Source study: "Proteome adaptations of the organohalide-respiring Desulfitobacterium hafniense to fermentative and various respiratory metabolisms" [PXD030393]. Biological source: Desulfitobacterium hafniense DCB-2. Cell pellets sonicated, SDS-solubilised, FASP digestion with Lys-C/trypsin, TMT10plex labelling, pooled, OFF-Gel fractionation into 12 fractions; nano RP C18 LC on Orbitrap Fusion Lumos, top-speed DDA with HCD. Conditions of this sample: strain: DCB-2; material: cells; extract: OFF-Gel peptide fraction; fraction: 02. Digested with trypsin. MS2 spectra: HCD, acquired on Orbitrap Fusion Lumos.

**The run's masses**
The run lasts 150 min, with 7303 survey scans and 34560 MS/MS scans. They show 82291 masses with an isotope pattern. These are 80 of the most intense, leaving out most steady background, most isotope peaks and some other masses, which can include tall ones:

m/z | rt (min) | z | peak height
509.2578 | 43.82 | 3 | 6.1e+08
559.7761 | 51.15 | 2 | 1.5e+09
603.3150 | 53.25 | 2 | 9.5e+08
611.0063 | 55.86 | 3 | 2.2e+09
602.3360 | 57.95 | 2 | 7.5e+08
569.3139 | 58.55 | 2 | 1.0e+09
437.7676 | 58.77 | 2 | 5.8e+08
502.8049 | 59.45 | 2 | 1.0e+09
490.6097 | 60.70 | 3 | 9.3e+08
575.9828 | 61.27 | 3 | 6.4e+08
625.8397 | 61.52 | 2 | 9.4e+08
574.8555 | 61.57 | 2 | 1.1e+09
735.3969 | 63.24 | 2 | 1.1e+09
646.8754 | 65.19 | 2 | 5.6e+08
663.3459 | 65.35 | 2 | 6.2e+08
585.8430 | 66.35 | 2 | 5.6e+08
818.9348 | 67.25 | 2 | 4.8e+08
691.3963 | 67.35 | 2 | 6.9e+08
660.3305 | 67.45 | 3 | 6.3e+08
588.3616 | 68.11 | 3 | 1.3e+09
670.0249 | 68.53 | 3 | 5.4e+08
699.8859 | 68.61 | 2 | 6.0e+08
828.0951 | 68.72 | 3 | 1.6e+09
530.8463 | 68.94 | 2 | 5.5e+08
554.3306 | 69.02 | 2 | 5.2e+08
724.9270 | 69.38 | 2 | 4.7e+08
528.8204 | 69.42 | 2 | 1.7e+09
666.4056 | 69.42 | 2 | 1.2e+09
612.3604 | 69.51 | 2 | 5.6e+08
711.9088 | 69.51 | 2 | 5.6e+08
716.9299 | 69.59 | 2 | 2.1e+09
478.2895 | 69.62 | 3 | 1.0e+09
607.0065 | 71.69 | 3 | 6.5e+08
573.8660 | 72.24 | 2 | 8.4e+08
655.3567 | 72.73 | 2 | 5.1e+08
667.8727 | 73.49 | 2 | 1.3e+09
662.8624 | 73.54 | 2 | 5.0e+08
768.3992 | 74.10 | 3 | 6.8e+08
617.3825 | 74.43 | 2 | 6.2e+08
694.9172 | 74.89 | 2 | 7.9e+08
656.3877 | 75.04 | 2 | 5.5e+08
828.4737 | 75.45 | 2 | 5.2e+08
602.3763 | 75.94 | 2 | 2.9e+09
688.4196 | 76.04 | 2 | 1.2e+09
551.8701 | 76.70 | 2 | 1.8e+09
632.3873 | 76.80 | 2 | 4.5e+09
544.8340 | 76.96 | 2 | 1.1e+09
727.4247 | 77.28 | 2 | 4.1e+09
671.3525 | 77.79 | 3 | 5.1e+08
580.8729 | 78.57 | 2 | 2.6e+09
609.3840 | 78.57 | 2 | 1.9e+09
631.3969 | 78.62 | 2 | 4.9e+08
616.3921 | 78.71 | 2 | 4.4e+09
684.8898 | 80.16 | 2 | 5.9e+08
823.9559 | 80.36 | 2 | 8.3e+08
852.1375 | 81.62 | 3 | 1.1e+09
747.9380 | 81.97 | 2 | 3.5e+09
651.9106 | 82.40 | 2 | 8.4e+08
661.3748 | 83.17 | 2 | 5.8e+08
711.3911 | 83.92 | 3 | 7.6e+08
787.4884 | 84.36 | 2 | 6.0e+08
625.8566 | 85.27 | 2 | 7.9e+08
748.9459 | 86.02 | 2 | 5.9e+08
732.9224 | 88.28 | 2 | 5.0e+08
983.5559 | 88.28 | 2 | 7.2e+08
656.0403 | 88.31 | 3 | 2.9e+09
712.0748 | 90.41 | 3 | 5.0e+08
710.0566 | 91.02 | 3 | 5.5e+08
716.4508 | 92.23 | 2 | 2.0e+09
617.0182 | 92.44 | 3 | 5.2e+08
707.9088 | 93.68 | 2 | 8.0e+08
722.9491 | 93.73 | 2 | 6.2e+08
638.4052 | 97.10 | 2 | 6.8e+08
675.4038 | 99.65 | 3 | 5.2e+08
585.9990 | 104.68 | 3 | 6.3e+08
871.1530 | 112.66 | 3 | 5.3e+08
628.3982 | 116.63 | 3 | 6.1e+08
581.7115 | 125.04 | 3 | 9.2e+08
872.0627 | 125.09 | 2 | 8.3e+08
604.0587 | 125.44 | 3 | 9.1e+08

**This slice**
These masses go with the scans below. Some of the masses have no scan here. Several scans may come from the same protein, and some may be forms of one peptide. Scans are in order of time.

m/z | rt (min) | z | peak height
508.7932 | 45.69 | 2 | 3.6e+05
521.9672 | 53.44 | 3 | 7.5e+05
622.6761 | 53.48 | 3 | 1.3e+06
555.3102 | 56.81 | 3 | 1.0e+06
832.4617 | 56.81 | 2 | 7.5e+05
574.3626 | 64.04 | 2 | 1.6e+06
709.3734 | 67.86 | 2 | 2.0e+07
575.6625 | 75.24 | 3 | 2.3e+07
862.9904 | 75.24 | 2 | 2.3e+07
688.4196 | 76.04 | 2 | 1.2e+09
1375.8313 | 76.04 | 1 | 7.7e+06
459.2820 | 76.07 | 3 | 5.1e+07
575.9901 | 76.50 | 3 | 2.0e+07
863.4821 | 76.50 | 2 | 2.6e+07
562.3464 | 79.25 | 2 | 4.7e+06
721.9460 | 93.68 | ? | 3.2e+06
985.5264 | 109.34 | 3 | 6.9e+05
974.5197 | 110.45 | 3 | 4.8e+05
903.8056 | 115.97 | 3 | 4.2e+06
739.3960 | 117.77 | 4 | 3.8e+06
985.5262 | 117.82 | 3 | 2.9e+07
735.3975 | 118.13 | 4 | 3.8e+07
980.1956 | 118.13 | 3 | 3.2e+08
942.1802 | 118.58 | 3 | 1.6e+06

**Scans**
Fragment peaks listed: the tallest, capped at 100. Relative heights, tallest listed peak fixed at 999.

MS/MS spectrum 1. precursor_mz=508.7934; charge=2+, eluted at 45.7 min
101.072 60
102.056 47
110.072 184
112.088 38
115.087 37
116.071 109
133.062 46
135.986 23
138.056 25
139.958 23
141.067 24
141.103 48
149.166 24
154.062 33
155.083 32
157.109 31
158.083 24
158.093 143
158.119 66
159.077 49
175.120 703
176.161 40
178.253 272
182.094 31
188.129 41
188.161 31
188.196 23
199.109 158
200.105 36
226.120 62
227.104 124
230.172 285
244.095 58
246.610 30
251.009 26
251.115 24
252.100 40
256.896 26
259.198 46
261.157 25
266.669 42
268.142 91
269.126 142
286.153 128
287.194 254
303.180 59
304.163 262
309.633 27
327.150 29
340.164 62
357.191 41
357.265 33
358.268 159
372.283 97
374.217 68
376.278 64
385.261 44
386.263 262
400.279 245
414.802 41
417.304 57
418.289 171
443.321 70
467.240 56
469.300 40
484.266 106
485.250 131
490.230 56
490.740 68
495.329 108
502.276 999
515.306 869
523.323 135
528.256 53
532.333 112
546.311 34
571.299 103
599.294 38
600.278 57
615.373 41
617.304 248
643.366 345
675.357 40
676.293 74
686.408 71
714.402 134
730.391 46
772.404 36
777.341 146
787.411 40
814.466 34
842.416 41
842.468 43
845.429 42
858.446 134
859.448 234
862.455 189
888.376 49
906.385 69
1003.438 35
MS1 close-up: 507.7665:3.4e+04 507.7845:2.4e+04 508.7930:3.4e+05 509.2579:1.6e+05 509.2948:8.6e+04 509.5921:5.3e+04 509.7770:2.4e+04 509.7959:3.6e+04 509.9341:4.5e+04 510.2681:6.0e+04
Peptide call: (tmt)-GLDQAQR
Probability: 99%
Protein: Flagellin (Dhaf_4189, B8FTV4)
Fragment assignments: 502.276 (y(4)), 515.306 (b(3)), 175.120 (y(1)), 643.366 (b(4)), 230.172 (whole tag), 287.194 (b(1)), 617.304 (y(5)), 400.279 (b(2)), 158.093 (y(1)-NH3), 714.402 (b(5)), 485.250 (y(4)-NH3), 286.153 (y(2)-NH3), 484.266 (y(4)-H2O), 372.283 (a(2)), 686.408 (a(5)), 374.217 (y(3)), 101.072 (imm. Q), 303.180 (y(2)), 244.095 (internal DQ), 600.278 (y(5)-NH3), 259.198 (a(1)), 730.391 (y(6)), 842.468 (b(6)), 357.191 (y(3)-NH3), 615.373 (a(4)), 599.294 (y(5)-H2O), 112.088 (imm. R-NH3), 200.105 (internal QA), 814.466 (a(6)), 157.109 (y(1)-H2O)
Apparently also in the isolation window: (tmt)-GVHPETGEADER/3 at m/z 509.26, with 304.163 (y(2)), 386.263 (b(2)), 490.230 (y(4)), 523.323 (b(3)), 676.293 (y(6)), 777.341 (y(7)), 906.385 (y(8)), 1003.438 (y(9))

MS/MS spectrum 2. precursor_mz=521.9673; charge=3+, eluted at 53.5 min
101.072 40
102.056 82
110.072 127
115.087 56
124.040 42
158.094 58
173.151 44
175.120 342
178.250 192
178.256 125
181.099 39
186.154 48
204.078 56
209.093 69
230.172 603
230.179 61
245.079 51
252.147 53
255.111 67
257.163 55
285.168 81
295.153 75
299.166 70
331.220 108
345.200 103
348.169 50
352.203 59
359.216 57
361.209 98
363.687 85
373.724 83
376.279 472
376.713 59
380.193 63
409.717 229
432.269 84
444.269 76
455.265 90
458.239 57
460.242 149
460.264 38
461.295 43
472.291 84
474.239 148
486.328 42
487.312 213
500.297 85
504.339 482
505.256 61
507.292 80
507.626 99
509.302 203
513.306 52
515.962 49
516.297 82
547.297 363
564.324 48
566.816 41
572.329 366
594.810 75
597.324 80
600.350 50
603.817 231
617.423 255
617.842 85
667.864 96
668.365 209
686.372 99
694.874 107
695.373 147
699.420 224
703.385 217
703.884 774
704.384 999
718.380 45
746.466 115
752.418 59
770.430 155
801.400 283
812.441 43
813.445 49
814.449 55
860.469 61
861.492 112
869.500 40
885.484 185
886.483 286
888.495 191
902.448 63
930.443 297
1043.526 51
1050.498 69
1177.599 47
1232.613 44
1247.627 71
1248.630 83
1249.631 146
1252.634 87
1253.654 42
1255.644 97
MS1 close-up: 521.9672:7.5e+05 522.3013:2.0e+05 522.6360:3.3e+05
Peptide call: (tmt)-TTDRDEIQK(tmt)
Probability: 99%
Protein: Flagellin (Dhaf_4189, B8FTV4)
Fragment assignments: 230.172 (whole tag), 504.339 (y(2)), 376.279 (y(1)), 547.297 (b(3)), 930.443 (b(6)-NH3), 801.400 (b(5)-NH3), 617.423 (y(3)), 409.717 (b(5) 2+), 487.312 (y(2)-NH3), 509.302 (y(6) 2+), 474.239 (b(6) 2+), 746.466 (y(4)), 861.492 (y(5)), 331.220 (b(1)), 686.372 (b(4)-NH3), 500.297 (y(6)-H2O 2+), 432.269 (b(2)), 516.297 (p-H2O 3+ isotope), 102.056 (imm. E), 594.810 (b(8) 2+), 352.203 (b(4) 2+), 1043.526 (b(7)-NH3), 515.962 (p-H2O 3+), 486.328 (y(2)-H2O), 566.816 (y(7) 2+), 101.072 (imm. Q)

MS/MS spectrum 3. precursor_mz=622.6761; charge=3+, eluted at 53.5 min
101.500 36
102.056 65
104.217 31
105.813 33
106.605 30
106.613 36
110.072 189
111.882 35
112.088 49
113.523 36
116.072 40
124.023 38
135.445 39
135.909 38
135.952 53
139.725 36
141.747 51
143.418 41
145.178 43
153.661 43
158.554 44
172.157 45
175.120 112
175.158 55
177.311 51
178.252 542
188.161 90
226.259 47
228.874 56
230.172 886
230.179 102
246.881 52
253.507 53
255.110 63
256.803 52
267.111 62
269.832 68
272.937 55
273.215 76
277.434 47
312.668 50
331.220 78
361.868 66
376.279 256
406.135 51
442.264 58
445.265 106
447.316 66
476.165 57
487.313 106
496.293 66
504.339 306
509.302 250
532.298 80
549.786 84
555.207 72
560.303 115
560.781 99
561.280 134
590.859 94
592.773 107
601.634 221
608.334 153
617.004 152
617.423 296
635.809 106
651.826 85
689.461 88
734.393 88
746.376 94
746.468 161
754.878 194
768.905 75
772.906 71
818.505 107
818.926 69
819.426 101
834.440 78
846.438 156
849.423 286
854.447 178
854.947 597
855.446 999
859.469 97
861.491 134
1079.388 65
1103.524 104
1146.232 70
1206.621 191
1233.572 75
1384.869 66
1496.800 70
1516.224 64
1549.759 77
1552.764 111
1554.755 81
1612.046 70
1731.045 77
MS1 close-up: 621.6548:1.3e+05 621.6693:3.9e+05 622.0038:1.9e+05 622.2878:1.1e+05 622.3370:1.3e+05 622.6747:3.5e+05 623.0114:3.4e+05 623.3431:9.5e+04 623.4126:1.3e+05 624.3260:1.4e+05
Relative to scan 2, the neutral mass is about 302.13 Da heavier. Recurring here: that scan's b(1), y(1), y(2), y(3), y(4), y(5) and y(6) 2+. Shifted by that mass, divided by the ion's charge: scan 2's b(2) to 734.393 (b(5) here), b(3) to 849.423 (b(6) here), b(5) 2+ to 560.781 (b(8) 2+ here).
Peptide call: (tmt)-TNSTTDRDEIQK(tmt)
Probability: 99%
Protein: Flagellin (Dhaf_4189, B8FTV4)
Fragment assignments: 230.172 (whole tag), 504.339 (y(2)), 617.423 (y(3)), 849.423 (b(6)), 376.279 (y(1)), 509.302 (y(6) 2+), 746.468 (y(4)), 608.334 (y(8)-H2O 2+), 617.004 (p-NH3 3+), 861.491 (y(5)), 561.280 (b(8) 2+ isotope), 487.313 (y(2)-NH3), 445.265 (b(2)), 1103.524 (b(8)-NH3), 560.781 (b(8) 2+), 734.393 (b(5)), 532.298 (b(3)), 331.220 (b(1)), 102.056 (imm. E), 112.088 (imm. R-NH3)

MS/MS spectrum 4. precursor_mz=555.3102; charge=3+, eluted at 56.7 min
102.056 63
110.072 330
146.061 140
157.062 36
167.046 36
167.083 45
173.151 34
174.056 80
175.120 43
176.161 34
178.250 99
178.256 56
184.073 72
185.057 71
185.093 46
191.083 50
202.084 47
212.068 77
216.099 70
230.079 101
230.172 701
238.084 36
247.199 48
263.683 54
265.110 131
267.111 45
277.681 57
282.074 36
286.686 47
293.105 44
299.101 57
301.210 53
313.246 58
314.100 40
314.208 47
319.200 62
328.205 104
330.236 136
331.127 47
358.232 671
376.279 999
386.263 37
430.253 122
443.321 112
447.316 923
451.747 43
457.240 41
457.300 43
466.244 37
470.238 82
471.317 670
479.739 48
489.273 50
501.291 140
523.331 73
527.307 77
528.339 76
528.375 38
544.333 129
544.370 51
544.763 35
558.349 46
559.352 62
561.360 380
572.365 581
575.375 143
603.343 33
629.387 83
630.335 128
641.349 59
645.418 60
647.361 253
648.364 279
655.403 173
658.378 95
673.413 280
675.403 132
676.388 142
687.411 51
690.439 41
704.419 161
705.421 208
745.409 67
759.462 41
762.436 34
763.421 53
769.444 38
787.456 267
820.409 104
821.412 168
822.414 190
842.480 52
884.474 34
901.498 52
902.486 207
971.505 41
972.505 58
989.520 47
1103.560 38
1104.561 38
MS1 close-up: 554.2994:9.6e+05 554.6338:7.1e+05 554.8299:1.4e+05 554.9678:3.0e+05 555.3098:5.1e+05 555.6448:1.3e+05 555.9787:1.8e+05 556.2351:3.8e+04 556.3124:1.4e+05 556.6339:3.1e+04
Peptide call: (tmt)-QLTTNN(deam)SNNAK(tmt)
Probability: 95%
Protein: Flagellin (Dhaf_4189, B8FTV4)
Fragment assignments: 376.279 (y(1)), 447.316 (y(2)), 230.172 (whole tag), 358.232 (b(1)), 471.317 (b(2)), 572.365 (b(3)), 561.360 (y(3)), 673.413 (b(4)), 787.456 (b(5)), 902.486 (b(6)), 655.403 (b(4)-H2O), 330.236 (a(1)), 675.403 (y(4)), 544.333 (y(3)-NH3), 443.321 (a(2)), 230.079 (internal NN(deam)), 658.378 (y(4)-NH3), 184.073 (internal SN-H2O), 216.099 (internal TN), 745.409 (y(5)-NH3), 645.418 (a(4)), 544.370 (a(3)), 331.127 (internal TNN(deam)), 989.520 (b(7)), 202.084 (internal SN), 759.462 (a(5)), 971.505 (b(7)-H2O), 1104.561 (b(8) isotope), 769.444 (b(5)-H2O), 1103.560 (b(8)), 884.474 (b(6)-H2O), 762.436 (y(5))

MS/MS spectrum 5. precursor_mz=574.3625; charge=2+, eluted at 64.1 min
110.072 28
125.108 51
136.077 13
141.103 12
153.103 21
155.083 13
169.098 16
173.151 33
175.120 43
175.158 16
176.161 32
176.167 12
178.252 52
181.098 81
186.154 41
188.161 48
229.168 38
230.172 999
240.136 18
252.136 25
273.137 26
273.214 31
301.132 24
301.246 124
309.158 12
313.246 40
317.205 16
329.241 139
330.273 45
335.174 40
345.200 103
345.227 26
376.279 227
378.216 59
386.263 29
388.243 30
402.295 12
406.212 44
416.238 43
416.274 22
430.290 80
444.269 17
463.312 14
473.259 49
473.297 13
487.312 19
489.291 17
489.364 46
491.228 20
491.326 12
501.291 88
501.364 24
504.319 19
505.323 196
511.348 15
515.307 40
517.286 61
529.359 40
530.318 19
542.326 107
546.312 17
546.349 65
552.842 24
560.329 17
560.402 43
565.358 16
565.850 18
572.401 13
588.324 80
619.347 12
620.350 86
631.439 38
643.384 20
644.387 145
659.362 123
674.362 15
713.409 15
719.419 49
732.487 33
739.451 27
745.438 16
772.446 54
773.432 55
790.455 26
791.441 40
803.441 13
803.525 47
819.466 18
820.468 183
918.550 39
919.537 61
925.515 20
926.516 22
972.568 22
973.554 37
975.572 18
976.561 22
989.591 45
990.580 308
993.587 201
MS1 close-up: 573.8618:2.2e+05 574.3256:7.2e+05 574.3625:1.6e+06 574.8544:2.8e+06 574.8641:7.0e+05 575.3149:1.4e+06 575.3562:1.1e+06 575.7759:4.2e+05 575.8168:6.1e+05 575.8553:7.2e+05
Peptide call: (tmt)-N(deam)ATAAIK(tmt)
Probability: 99%
Protein: Flagellin (Dhaf_4189, B8FTV4)
Fragment assignments: 230.172 (whole tag), 376.279 (y(1)), 659.362 (b(5)), 345.200 (b(1)), 588.324 (b(4)), 517.286 (b(3)), 772.446 (b(6)), 803.525 (y(6)), 489.364 (y(2)), 560.402 (y(3)), 416.238 (b(2)), 631.439 (y(4)), 732.487 (y(5)), 388.243 (a(2)), 565.850 (p-NH3 2+), 560.329 (a(4)), 489.291 (a(3)), 317.205 (a(1)), 565.358 (p-H2O 2+)

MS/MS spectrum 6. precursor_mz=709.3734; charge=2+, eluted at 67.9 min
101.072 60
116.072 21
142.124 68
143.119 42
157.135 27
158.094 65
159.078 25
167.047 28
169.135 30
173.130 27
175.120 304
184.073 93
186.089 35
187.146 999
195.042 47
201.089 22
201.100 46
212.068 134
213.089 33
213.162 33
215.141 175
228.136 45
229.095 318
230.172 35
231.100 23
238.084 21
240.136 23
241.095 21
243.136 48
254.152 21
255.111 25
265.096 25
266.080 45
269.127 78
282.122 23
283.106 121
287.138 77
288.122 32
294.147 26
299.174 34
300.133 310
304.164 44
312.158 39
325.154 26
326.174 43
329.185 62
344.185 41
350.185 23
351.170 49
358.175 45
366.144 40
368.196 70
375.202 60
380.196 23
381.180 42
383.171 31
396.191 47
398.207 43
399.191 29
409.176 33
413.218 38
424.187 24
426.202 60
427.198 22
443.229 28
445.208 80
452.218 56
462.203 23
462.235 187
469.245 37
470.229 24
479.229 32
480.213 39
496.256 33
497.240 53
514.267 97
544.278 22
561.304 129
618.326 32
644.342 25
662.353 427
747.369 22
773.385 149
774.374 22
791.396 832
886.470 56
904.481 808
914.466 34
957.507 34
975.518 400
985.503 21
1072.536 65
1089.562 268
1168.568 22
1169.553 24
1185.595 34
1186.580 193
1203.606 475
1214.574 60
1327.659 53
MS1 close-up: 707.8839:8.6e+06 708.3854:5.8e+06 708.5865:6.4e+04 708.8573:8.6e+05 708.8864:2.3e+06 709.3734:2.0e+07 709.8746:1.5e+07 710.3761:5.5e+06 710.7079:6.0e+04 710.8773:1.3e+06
Peptide call: TINNAIETVSAER
Probability: 99%
Protein: Flagellin (Dhaf_4189, B8FTV4)
Fragment assignments: 187.146 (a(2)), 791.396 (y(7)), 904.481 (y(8)), 1203.606 (y(11)), 662.353 (y(6)), 975.518 (y(9)), 229.095 (internal NN), 300.133 (internal NNA), 175.120 (y(1)), 1089.562 (y(10)), 1186.580 (y(11)-NH3), 462.235 (y(4)), 215.141 (b(2)), 773.385 (y(7)-H2O), 561.304 (y(5)), 514.267 (b(5)), 445.208 (y(4)-NH3), 287.138 (y(2)-NH3), 1072.536 (y(10)-NH3), 158.094 (y(1)-NH3), 329.185 (b(3)), 426.202 (b(4)-NH3), 375.202 (y(3)), 886.470 (y(8)-H2O), 497.240 (b(5)-NH3), 243.136 (internal IE), 201.100 (internal NN-CO), 358.175 (y(3)-NH3), 228.136 (internal IN), 304.164 (y(2)), 326.174 (internal IET-H2O), 344.185 (internal IET), 312.158 (b(3)-NH3), 413.218 (internal INNA), 186.089 (internal NA), 1185.595 (y(11)-H2O), 957.507 (y(9)-H2O), 299.174 (internal NAI), 496.256 (b(5)-H2O), 213.089 (internal ET-H2O), 288.122 (internal SAE), 443.229 (b(4)), 159.078 (internal SA), 644.342 (y(6)-H2O), 231.100 (internal ET), 544.278 (y(5)-NH3), 201.089 (internal AE), 774.374 (y(7)-NH3)

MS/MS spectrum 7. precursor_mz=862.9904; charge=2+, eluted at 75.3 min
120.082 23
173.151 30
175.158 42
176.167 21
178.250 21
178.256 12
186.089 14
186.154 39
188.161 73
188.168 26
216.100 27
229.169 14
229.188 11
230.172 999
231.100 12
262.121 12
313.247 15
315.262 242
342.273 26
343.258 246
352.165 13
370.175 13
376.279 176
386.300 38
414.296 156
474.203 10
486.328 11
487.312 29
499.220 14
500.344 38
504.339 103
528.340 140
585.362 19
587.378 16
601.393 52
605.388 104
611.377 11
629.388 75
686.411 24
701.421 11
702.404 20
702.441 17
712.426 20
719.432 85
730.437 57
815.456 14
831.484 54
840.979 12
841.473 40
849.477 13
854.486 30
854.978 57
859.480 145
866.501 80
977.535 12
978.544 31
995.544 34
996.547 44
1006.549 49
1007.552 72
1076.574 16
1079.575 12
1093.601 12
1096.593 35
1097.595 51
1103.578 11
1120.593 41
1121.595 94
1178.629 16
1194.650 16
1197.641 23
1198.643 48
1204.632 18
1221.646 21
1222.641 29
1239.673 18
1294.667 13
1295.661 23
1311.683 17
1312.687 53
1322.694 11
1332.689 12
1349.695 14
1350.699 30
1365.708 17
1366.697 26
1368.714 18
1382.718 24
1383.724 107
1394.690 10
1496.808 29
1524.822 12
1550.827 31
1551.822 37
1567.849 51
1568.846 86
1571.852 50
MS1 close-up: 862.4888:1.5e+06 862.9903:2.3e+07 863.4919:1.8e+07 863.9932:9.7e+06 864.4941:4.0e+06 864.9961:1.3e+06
Peptide call: (tmt)-IANTTEFNTQK(tmt)
Probability: 99%
Protein: Flagellin (Dhaf_4189, B8FTV4)
Fragment assignments: 230.172 (whole tag), 343.258 (b(1)), 315.262 (a(1)), 376.279 (y(1)), 414.296 (b(2)), 859.480 (b(6)), 528.340 (b(3)), 605.388 (y(3)), 504.339 (y(2)), 719.432 (y(4)), 866.501 (y(5)), 629.388 (b(4)), 730.437 (b(5)), 831.484 (a(6)), 601.393 (a(4)), 1006.549 (b(7)), 1120.593 (b(8)), 841.473 (b(6)-H2O), 500.344 (a(3)), 386.300 (a(2)), 1096.593 (y(7)), 995.544 (y(6)), 1222.641 (b(9) isotope), 487.312 (y(2)-NH3), 216.100 (internal NT), 1382.718 (y(10)), 120.082 (imm. F), 1197.641 (y(8)), 1221.646 (b(9)), 702.404 (y(4)-NH3), 712.426 (b(5)-H2O), 702.441 (a(5)), 1365.708 (y(10)-NH3), 1311.683 (y(9)), 587.378 (y(3)-H2O), 186.089 (internal AN), 1349.695 (b(10)), 1294.667 (y(9)-NH3), 849.477 (y(5)-NH3), 1079.575 (y(7)-NH3), 977.535 (y(6)-H2O), 231.100 (internal TE), 262.121 (internal FN), 611.377 (b(4)-H2O), 486.328 (y(2)-H2O), 701.421 (y(4)-H2O)

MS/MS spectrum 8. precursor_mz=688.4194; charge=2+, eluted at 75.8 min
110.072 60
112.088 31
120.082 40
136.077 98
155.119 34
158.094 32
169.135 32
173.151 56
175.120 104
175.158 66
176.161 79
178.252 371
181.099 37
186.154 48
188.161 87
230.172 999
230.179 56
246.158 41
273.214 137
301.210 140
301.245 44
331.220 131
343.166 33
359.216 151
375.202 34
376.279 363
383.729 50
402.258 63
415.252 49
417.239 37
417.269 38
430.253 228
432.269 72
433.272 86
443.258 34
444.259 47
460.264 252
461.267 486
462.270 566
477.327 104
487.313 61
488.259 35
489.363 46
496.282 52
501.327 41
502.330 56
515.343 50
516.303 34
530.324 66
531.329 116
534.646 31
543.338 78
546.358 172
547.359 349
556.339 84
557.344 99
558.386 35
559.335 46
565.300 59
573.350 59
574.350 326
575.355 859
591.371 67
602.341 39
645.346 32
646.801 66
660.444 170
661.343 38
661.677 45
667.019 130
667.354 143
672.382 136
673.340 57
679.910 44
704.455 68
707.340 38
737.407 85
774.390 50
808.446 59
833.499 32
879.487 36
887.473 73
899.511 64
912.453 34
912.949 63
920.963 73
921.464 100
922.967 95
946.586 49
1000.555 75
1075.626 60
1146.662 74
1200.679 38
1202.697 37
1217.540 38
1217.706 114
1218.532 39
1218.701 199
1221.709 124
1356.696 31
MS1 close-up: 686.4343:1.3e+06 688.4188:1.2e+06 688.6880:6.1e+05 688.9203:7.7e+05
Peptide call: (tmt)-AEIELNTK(tmt)
Probability: 99%
Protein: Flagellin (Dhaf_4189, B8FTV4)
Fragment assignments: 230.172 (whole tag), 376.279 (y(1)), 574.350 (y(3)-NH3), 430.253 (b(2)), 301.210 (b(1)), 273.214 (a(1)), 672.382 (b(4)), 477.327 (y(2)), 543.338 (b(3)), 1000.555 (b(7)), 704.455 (y(4)), 591.371 (y(3)), 899.511 (b(6)), 402.258 (a(2)), 1075.626 (y(7)), 515.343 (a(3)), 946.586 (y(6)), 679.910 (p-NH3 2+), 833.499 (y(5))

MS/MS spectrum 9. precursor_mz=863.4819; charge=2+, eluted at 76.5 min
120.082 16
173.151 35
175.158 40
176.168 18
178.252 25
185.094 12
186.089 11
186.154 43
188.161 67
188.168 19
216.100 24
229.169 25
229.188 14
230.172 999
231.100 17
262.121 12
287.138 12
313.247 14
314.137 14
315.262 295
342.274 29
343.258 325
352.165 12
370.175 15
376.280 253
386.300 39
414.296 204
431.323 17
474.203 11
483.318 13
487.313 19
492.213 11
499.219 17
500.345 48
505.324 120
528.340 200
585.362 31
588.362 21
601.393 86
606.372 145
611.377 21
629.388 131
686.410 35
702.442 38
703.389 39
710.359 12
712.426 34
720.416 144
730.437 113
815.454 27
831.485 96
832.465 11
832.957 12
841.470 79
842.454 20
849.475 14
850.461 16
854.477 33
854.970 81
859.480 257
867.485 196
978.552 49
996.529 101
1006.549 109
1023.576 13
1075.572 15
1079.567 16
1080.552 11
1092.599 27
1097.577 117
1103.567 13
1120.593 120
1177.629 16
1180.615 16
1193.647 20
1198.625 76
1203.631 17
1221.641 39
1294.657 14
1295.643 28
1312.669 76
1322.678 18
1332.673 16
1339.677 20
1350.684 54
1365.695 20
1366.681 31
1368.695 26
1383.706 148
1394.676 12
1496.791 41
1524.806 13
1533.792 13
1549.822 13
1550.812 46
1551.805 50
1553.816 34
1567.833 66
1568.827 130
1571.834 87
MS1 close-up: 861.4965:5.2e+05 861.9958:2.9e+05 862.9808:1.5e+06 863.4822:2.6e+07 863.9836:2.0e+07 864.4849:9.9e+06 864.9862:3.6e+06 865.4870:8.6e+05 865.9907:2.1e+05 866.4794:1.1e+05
Compared with scan 7, this peptide measures about 0.98 Da heavier. The peaks in common include scan 7's b(3), b(4), b(5), b(6), b(7), b(8), b(9) and y(1). Moved by the same mass: that scan's b(10) to 1350.684, y(2) to 505.324, y(3) to 606.372, y(4) to 720.416, y(5) to 867.485.
Peptide call: (tmt)-IANTTEFNTQ(deam)K(tmt)
Probability: 99%
Protein: Flagellin (Dhaf_4189, B8FTV4)
Fragment assignments: 230.172 (whole tag), 343.258 (b(1)), 315.262 (a(1)), 859.480 (b(6)), 376.280 (y(1)), 414.296 (b(2)), 528.340 (b(3)), 867.485 (y(5)), 1383.706 (y(10)), 606.372 (y(3)), 720.416 (y(4)), 629.388 (b(4)), 505.324 (y(2)), 1120.593 (b(8)), 1097.577 (y(7)), 730.437 (b(5)), 1006.549 (b(7)), 996.529 (y(6)), 831.485 (a(6)), 601.393 (a(4)), 854.970 (p-NH3 2+), 841.470 (b(6)-H2O), 1198.625 (y(8)), 1312.669 (y(9)), 1350.684 (b(10)), 978.552 (a(7)), 500.345 (a(3)), 703.389 (y(4)-NH3), 1221.641 (b(9)), 386.300 (a(2)), 702.442 (a(5)), 712.426 (b(5)-H2O), 854.477 (p-H2O 2+), 1366.681 (y(10)-NH3), 1295.643 (y(9)-NH3), 1092.599 (a(8)), 216.100 (internal NT), 588.362 (y(3)-H2O), 611.377 (b(4)-H2O), 1365.695 (y(10)-H2O), 1193.647 (a(9)), 842.454 (b(6)-NH3), 487.313 (y(2)-H2O), 1203.631 (b(9)-H2O), 231.100 (internal TE), 120.082 (imm. F), 1079.567 (y(7)-H2O), 850.461 (y(5)-NH3), 1332.673 (b(10)-H2O), 1180.615 (y(8)-H2O), 1294.657 (y(9)-H2O), 849.475 (y(5)-H2O), 1103.567 (b(8)-NH3), 287.138 (internal ANT), 262.121 (internal FN), 1080.552 (y(7)-NH3), 186.089 (internal AN), 492.213 (internal TEFN)

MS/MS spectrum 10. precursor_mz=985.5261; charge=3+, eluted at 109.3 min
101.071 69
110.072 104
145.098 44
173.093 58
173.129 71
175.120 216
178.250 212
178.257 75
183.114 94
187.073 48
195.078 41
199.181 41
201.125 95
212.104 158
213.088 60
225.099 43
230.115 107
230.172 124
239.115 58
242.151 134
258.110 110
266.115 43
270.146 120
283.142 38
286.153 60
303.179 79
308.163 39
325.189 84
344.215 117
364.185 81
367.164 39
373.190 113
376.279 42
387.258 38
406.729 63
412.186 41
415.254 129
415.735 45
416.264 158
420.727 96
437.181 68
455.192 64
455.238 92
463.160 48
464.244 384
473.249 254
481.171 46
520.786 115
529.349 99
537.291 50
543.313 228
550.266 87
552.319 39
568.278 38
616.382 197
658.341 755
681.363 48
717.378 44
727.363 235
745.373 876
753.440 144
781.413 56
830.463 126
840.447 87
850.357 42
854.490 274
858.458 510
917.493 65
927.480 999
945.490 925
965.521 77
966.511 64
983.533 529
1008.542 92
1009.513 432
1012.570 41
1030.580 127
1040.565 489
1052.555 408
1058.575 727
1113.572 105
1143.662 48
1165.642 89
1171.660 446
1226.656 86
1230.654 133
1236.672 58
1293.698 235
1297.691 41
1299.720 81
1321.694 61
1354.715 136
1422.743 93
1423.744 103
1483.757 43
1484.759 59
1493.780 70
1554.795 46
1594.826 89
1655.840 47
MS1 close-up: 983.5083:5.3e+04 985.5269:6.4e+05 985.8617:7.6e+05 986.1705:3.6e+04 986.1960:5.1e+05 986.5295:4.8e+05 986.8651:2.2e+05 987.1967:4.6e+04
Peptide call: no peptide assigned

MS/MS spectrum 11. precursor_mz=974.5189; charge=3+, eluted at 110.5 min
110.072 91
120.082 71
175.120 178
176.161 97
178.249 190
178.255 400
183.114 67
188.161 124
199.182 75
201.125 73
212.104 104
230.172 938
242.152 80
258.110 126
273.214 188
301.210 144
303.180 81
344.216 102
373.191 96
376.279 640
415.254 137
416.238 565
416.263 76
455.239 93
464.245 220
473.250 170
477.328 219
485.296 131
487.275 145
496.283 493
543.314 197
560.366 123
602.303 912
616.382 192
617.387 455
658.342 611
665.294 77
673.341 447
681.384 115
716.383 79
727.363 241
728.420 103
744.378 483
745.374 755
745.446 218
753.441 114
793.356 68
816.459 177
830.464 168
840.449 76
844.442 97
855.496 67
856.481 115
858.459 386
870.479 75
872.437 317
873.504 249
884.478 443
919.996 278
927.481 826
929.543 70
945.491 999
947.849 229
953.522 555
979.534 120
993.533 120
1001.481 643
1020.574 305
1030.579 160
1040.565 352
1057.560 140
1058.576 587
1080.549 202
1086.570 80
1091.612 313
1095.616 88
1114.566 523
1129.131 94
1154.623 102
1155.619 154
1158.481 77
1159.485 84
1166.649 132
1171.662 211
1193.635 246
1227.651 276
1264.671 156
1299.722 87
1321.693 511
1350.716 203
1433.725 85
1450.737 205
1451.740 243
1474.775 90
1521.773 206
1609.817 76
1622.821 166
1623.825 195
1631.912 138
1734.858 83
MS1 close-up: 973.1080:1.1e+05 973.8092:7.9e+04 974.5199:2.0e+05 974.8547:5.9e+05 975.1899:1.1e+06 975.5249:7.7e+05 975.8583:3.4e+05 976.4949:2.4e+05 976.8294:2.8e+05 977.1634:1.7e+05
Peptide call: (tmt)-NAQDSISLIQTAEGALN(-nh3)ETHSILQR
Probability: 70%
Protein: Flagellin (Dhaf_4189, B8FTV4), if the peptide is right
Fragment assignments: 945.491 (b(7)), 230.172 (whole tag), 927.481 (b(7)-H2O), 745.374 (b(5)), 658.342 (b(4)), 1058.576 (b(8)), 1321.693 (y(12)), 858.459 (b(6)), 1040.565 (b(8)-H2O), 1193.635 (y(10)), 1451.740 (y(13) isotope), 727.363 (b(5)-H2O), 1171.662 (b(9)), 1521.773 (y(14)), 1450.737 (y(13)), 1080.549 (y(9)), 543.314 (b(3)), 1623.825 (y(15) isotope), 616.382 (y(5)), 175.120 (y(1)), 830.464 (a(6)), 1622.821 (y(15)), 1030.579 (a(8)), 1264.671 (y(11)), 415.254 (b(2)), 258.110 (internal AEG), 753.441 (y(6)), 344.216 (b(1)), 110.072 (imm. H), 1299.722 (b(10)), 1433.725 (y(13)-NH3), 303.180 (y(2)), 242.152 (internal GAL), 416.263 (y(3)), 840.449 (b(6)-H2O)

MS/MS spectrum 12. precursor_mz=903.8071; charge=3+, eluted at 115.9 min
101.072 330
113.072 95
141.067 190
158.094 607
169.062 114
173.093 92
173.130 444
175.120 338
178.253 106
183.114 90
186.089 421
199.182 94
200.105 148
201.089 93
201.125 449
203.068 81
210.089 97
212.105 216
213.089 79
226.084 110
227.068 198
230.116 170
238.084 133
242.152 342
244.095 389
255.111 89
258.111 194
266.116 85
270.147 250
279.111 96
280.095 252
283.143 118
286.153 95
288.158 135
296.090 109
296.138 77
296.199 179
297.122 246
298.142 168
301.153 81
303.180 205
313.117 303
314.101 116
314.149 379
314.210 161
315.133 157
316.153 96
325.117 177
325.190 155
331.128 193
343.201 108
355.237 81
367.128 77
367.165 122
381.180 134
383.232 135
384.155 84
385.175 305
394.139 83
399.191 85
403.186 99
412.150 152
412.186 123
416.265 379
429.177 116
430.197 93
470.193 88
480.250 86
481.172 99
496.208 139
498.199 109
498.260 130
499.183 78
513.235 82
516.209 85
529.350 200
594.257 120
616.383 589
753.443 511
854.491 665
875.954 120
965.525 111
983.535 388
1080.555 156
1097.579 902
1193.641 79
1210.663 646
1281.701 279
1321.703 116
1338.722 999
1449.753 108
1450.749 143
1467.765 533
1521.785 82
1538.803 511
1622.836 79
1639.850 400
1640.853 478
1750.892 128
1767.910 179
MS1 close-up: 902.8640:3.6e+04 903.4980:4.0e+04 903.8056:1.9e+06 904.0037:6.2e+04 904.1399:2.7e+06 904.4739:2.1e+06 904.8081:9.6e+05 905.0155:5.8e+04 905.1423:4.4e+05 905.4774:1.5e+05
Peptide call: NAQDSISLIQTAEGALNETHSILQR
Probability: 99%
Protein: Flagellin (Dhaf_4189, B8FTV4)
Fragment assignments: 1338.722 (y(12)), 1097.579 (y(9)), 854.491 (y(7)), 1210.663 (y(10)), 158.094 (a(2)), 616.383 (y(5)), 1467.765 (y(13)), 753.443 (y(6)), 1538.803 (y(14)), 1640.853 (y(15) isotope), 201.125 (internal SI), 173.130 (internal SI-CO), 186.089 (b(2)), 1639.850 (y(15)), 244.095 (internal QD), 983.535 (y(8)), 314.149 (b(3)), 416.265 (y(3)), 242.152 (internal IQ), 175.120 (y(1)), 101.072 (imm. Q), 313.117 (internal QDS-H2O), 1281.701 (y(11)), 270.147 (internal SIS-H2O), 297.122 (b(3)-NH3), 212.105 (internal QT-H2O), 303.180 (y(2)), 529.350 (y(4)), 258.111 (internal AEG), 331.128 (internal QDS), 296.199 (internal ISL-H2O), 1767.910 (y(16)), 230.116 (internal QT), 298.142 (internal DSI-H2O), 314.210 (internal ISL), 315.133 (internal AQD), 1080.555 (y(9)-NH3), 325.190 (internal IQT-H2O), 412.150 (b(4)-NH3), 200.105 (internal AQ), 1450.749 (y(13)-NH3), 288.158 (internal SIS), 1750.892 (y(16)-NH3), 875.954 (y(16)-NH3 2+), 283.143 (internal QTA-H2O), 1321.703 (y(12)-NH3), 429.177 (b(4)), 169.062 (b(2)-NH3), 965.525 (y(8)-H2O), 498.199 (b(5)-H2O), 343.201 (internal IQT), 1449.753 (y(13)-H2O), 403.186 (internal DSIS), 316.153 (internal DSI), 286.153 (a(3)), 201.089 (internal AE), 430.197 (internal QTAE), 173.093 (internal TA), 183.114 (internal SI-H2O), 516.209 (b(5)), 1521.785 (y(14)-NH3), 355.237 (internal LIQ), 301.153 (internal QTA), 203.068 (internal DS), 1193.641 (y(10)-NH3), 1622.836 (y(15)-NH3), 499.183 (b(5)-NH3), 296.138 (b(3)-H2O)

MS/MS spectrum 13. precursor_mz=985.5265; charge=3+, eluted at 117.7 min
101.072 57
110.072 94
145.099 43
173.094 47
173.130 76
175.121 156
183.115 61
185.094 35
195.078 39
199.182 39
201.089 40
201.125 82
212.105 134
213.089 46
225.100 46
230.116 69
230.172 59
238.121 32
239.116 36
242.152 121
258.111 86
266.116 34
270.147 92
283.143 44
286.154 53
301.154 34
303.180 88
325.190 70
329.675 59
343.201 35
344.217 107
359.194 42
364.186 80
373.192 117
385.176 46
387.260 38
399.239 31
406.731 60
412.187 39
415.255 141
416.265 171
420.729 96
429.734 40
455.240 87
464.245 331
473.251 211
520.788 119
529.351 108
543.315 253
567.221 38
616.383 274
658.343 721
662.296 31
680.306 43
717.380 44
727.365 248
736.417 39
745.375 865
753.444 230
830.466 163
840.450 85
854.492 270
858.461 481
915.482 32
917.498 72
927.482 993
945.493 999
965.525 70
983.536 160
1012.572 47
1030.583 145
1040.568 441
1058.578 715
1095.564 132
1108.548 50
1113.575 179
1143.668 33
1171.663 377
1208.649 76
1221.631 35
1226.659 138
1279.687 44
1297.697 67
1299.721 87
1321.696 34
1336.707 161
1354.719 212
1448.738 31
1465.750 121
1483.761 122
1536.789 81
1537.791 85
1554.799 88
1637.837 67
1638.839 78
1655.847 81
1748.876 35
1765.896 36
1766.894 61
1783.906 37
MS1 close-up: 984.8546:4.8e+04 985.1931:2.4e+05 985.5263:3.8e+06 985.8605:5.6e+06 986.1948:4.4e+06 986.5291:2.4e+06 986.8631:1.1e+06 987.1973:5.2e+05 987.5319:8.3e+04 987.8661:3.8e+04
Peptide call: no reliable match

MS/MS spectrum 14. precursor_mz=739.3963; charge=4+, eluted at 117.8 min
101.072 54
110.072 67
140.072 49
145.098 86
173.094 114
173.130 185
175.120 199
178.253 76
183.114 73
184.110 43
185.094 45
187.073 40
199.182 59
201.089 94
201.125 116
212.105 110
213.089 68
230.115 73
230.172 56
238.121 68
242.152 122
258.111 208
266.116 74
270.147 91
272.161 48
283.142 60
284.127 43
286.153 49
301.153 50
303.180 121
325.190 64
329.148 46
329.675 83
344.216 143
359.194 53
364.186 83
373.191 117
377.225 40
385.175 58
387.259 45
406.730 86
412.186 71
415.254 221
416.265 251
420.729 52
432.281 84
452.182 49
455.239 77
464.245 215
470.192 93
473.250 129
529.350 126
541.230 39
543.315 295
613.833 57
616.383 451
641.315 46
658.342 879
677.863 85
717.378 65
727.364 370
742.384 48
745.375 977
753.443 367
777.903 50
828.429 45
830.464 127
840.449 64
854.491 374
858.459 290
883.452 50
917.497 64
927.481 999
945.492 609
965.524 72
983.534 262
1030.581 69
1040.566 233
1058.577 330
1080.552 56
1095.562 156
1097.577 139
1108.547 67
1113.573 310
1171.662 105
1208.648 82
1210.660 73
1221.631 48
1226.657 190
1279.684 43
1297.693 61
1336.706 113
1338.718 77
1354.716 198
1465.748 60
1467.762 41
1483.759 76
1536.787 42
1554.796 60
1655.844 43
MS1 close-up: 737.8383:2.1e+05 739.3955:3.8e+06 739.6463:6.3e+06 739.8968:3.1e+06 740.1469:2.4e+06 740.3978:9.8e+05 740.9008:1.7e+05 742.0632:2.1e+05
Peptide call: unassigned

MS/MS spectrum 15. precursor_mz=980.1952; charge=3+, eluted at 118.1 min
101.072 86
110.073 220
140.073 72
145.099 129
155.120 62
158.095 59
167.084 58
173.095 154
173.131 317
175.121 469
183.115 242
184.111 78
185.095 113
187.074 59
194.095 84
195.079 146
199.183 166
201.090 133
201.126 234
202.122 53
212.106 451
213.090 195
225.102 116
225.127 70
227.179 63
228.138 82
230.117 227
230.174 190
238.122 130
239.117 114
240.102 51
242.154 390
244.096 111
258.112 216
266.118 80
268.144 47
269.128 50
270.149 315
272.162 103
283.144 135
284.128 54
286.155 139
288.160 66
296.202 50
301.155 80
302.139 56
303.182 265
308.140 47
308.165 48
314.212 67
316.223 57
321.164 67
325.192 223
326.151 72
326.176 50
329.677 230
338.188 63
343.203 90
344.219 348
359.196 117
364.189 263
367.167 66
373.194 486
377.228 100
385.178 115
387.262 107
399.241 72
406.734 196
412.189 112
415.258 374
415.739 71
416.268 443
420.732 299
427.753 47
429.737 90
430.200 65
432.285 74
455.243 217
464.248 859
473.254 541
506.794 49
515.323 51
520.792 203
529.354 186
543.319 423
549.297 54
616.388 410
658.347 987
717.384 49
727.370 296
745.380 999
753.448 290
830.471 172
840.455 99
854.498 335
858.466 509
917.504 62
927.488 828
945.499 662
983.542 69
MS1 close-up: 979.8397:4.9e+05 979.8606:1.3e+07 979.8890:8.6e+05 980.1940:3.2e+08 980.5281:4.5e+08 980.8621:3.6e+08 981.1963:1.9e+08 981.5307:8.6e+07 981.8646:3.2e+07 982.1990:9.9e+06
Relative to scan 12, the neutral mass is about 229.16 Da heavier. The peaks in common include that scan's y(1), y(2), y(3), y(4), y(5), y(6), y(7) and y(8). Shifted by that mass: scan 12's b(2) to 415.258, b(3) to 543.319, b(4) to 658.347, b(5) to 745.380.
Peptide call: (tmt)-NAQDSISLIQTAEGALNETHSILQR
Probability: 99%
Protein: Flagellin (Dhaf_4189, B8FTV4)
Fragment assignments: 745.380 (b(5)), 658.347 (b(4)), 927.488 (b(7)-H2O), 945.499 (b(7)), 858.466 (b(6)), 175.121 (y(1)), 212.106 (internal QT-H2O), 416.268 (y(3)), 543.319 (b(3)), 616.388 (y(5)), 242.154 (internal IQ), 415.258 (b(2)), 344.219 (b(1)), 854.498 (y(7)), 173.131 (internal SI-CO), 270.149 (internal SIS-H2O), 727.370 (b(5)-H2O), 753.448 (y(6)), 303.182 (y(2)), 183.115 (internal SI-H2O), 201.126 (internal SI), 230.117 (internal QT), 325.192 (internal IQT-H2O), 110.073 (imm. H), 258.112 (internal AEG), 230.174 (whole tag), 529.354 (y(4)), 830.471 (a(6)), 199.183 (internal LI-CO), 173.095 (internal TA), 286.155 (y(2)-NH3), 283.144 (internal QTA-H2O), 201.090 (internal AE), 145.099 (internal TA-CO), 225.102 (internal HS), 239.117 (internal TH), 244.096 (internal QD), 387.262 (a(2)), 377.228 (y(6) 2+), 840.455 (b(6)-H2O), 343.203 (internal IQT), 101.072 (imm. Q), 228.138 (internal LN), 301.155 (internal QTA), 326.151 (internal THS), 399.241 (y(3)-NH3), 983.542 (y(8)), 314.212 (internal ISL), 288.160 (internal SIS), 430.200 (internal QTAE), 227.179 (internal LI), 338.188 (internal HSI), 917.504 (a(7)), 158.095 (y(1)-NH3), 187.074 (internal EG), 316.223 (a(1)), 302.139 (internal TAE), 549.297 (y(9) 2+), 284.128 (internal TAE-H2O), 202.122 (internal QT-CO), 240.102 (internal AEG-H2O), 515.323 (a(3)), 296.202 (internal ISL-H2O), 717.384 (a(5)), 308.140 (internal THS-H2O), 427.753 (y(7) 2+)

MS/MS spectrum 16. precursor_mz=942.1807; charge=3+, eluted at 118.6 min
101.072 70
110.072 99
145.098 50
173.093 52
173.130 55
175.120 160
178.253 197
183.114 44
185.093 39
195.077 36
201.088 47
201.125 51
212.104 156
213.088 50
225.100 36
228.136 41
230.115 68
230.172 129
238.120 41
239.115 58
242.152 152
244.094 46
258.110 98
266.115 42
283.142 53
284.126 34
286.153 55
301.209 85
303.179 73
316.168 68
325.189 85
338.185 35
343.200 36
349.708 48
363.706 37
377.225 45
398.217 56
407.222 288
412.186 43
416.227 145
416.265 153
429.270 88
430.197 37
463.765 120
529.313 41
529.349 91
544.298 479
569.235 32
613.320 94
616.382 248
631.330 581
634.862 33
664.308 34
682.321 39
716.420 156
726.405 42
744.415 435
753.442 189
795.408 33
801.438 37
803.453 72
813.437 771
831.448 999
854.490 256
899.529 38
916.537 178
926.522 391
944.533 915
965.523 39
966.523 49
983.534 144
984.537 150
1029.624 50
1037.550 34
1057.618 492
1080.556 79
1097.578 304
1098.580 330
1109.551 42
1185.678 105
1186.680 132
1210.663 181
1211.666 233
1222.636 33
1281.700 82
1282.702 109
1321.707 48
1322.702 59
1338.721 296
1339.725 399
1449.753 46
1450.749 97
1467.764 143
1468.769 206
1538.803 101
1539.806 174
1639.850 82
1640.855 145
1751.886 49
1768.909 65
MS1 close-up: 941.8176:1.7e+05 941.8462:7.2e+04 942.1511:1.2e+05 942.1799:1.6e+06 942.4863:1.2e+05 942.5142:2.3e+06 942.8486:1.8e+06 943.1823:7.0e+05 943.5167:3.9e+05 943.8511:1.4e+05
Against scan 15, the neutral mass is about 114.04 Da lighter. Shared peaks include that scan's y(2), y(3), y(4), y(5), y(6), y(6) 2+, y(7) and y(8). Shifted by that mass: that scan's b(2) to 301.209 (b(1) here), b(3) to 429.270 (b(2) here), b(4) to 544.298 (b(3) here), b(5) to 631.330 (b(4) here), b(6) to 744.415 (b(5) here).
Peptide call: (tmt)-AQDSISLIQTAEGALNETHSILQR
Probability: 99%
Protein: Flagellin (Dhaf_4189, B8FTV4)
Fragment assignments: 831.448 (b(6)), 944.533 (b(7)), 813.437 (b(6)-H2O), 631.330 (b(4)), 1057.618 (b(8)), 544.298 (b(3)), 744.415 (b(5)), 1339.725 (y(12) isotope), 926.522 (b(7)-H2O), 1098.580 (y(9) isotope), 1097.578 (y(9)), 1338.721 (y(12)), 854.490 (y(7)), 616.382 (y(5)), 1211.666 (y(10) isotope), 1468.769 (y(13) isotope), 753.442 (y(6)), 1210.663 (y(10)), 916.537 (a(7)), 1539.806 (y(14) isotope), 175.120 (y(1)), 212.104 (internal QT-H2O), 716.420 (a(5)), 416.265 (y(3)), 242.152 (internal IQ), 984.537 (y(8) isotope), 1640.855 (y(15) isotope), 983.534 (y(8)), 1467.764 (y(13)), 1186.680 (b(9) isotope), 230.172 (whole tag), 1282.702 (y(11) isotope), 1185.678 (b(9)), 1538.803 (y(14)), 110.072 (imm. H), 258.110 (internal AEG), 1450.749 (y(13)-NH3), 613.320 (b(4)-H2O), 529.349 (y(4)), 429.270 (b(2)), 325.189 (internal IQT-H2O), 301.209 (b(1)), 1639.850 (y(15)), 1281.700 (y(11)), 1080.556 (y(9)-NH3), 303.179 (y(2)), 803.453 (a(6)), 101.072 (imm. Q), 230.115 (internal QT), 1322.702 (y(12)-NH3 isotope), 239.115 (internal TH), 173.130 (internal SI-CO), 286.153 (y(2)-NH3), 173.093 (internal TA), 201.125 (internal SI), 145.098 (internal TA-CO), 1029.624 (a(8)), 1321.707 (y(12)-NH3), 201.088 (internal AE), 1449.753 (y(13)-H2O), 244.094 (internal QD), 377.225 (y(6) 2+), 183.114 (internal SI-H2O), 726.405 (b(5)-H2O), 228.136 (internal LN), 965.523 (y(8)-H2O), 430.197 (internal QTAE), 225.100 (internal HS), 343.200 (internal IQT), 338.185 (internal HSI)

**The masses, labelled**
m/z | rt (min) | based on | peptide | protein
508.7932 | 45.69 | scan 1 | (tmt)-GLDQAQR | Flagellin (B8FTV4)
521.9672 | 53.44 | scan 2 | (tmt)-TTDRDEIQK(tmt) | Flagellin (B8FTV4)
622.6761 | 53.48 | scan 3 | (tmt)-TNSTTDRDEIQK(tmt) | Flagellin (B8FTV4)
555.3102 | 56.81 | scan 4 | (tmt)-QLTTNN(deam)SNNAK(tmt) | Flagellin (B8FTV4)
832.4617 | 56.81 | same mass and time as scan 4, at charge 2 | (tmt)-QLTTNN(deam)SNNAK(tmt) | Flagellin (B8FTV4)
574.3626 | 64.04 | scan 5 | (tmt)-N(deam)ATAAIK(tmt) | Flagellin (B8FTV4)
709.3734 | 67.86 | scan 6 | TINNAIETVSAER | Flagellin (B8FTV4)
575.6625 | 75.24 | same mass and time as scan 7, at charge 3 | (tmt)-IANTTEFNTQK(tmt) | Flagellin (B8FTV4)
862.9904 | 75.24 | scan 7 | (tmt)-IANTTEFNTQK(tmt) | Flagellin (B8FTV4)
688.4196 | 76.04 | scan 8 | (tmt)-AEIELNTK(tmt) | Flagellin (B8FTV4)
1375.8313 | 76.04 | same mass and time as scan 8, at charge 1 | (tmt)-AEIELNTK(tmt) | Flagellin (B8FTV4)
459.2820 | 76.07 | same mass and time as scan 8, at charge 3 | (tmt)-AEIELNTK(tmt) | Flagellin (B8FTV4)
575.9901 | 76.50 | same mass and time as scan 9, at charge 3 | (tmt)-IANTTEFNTQ(deam)K(tmt) | Flagellin (B8FTV4)
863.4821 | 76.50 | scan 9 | (tmt)-IANTTEFNTQ(deam)K(tmt) | Flagellin (B8FTV4)
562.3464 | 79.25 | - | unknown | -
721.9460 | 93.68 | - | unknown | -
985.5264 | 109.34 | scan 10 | unknown | -
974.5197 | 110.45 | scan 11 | (tmt)-NAQDSISLIQTAEGALN(-nh3)ETHSILQR (uncertain) | Flagellin (B8FTV4), if the peptide is right
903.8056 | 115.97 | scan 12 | NAQDSISLIQTAEGALNETHSILQR | Flagellin (B8FTV4)
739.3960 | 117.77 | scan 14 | unknown | -
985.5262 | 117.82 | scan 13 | unknown | -
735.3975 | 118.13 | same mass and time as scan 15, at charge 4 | (tmt)-NAQDSISLIQTAEGALNETHSILQR | Flagellin (B8FTV4)
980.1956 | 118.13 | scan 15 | (tmt)-NAQDSISLIQTAEGALNETHSILQR | Flagellin (B8FTV4)
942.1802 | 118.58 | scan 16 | (tmt)-AQDSISLIQTAEGALNETHSILQR | Flagellin (B8FTV4)

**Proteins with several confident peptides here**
- Scans 1, 2, 3, 4, 5, 6, 7, 8, 9, 12, 15 and 16: 10 peptides of Flagellin (Dhaf_4189, B8FTV4). These scans cover residues 15-25, 58-89, 101-112, 124-134, 151-158 and 294-313 of its 385 residues. Scan 11 may belong here too.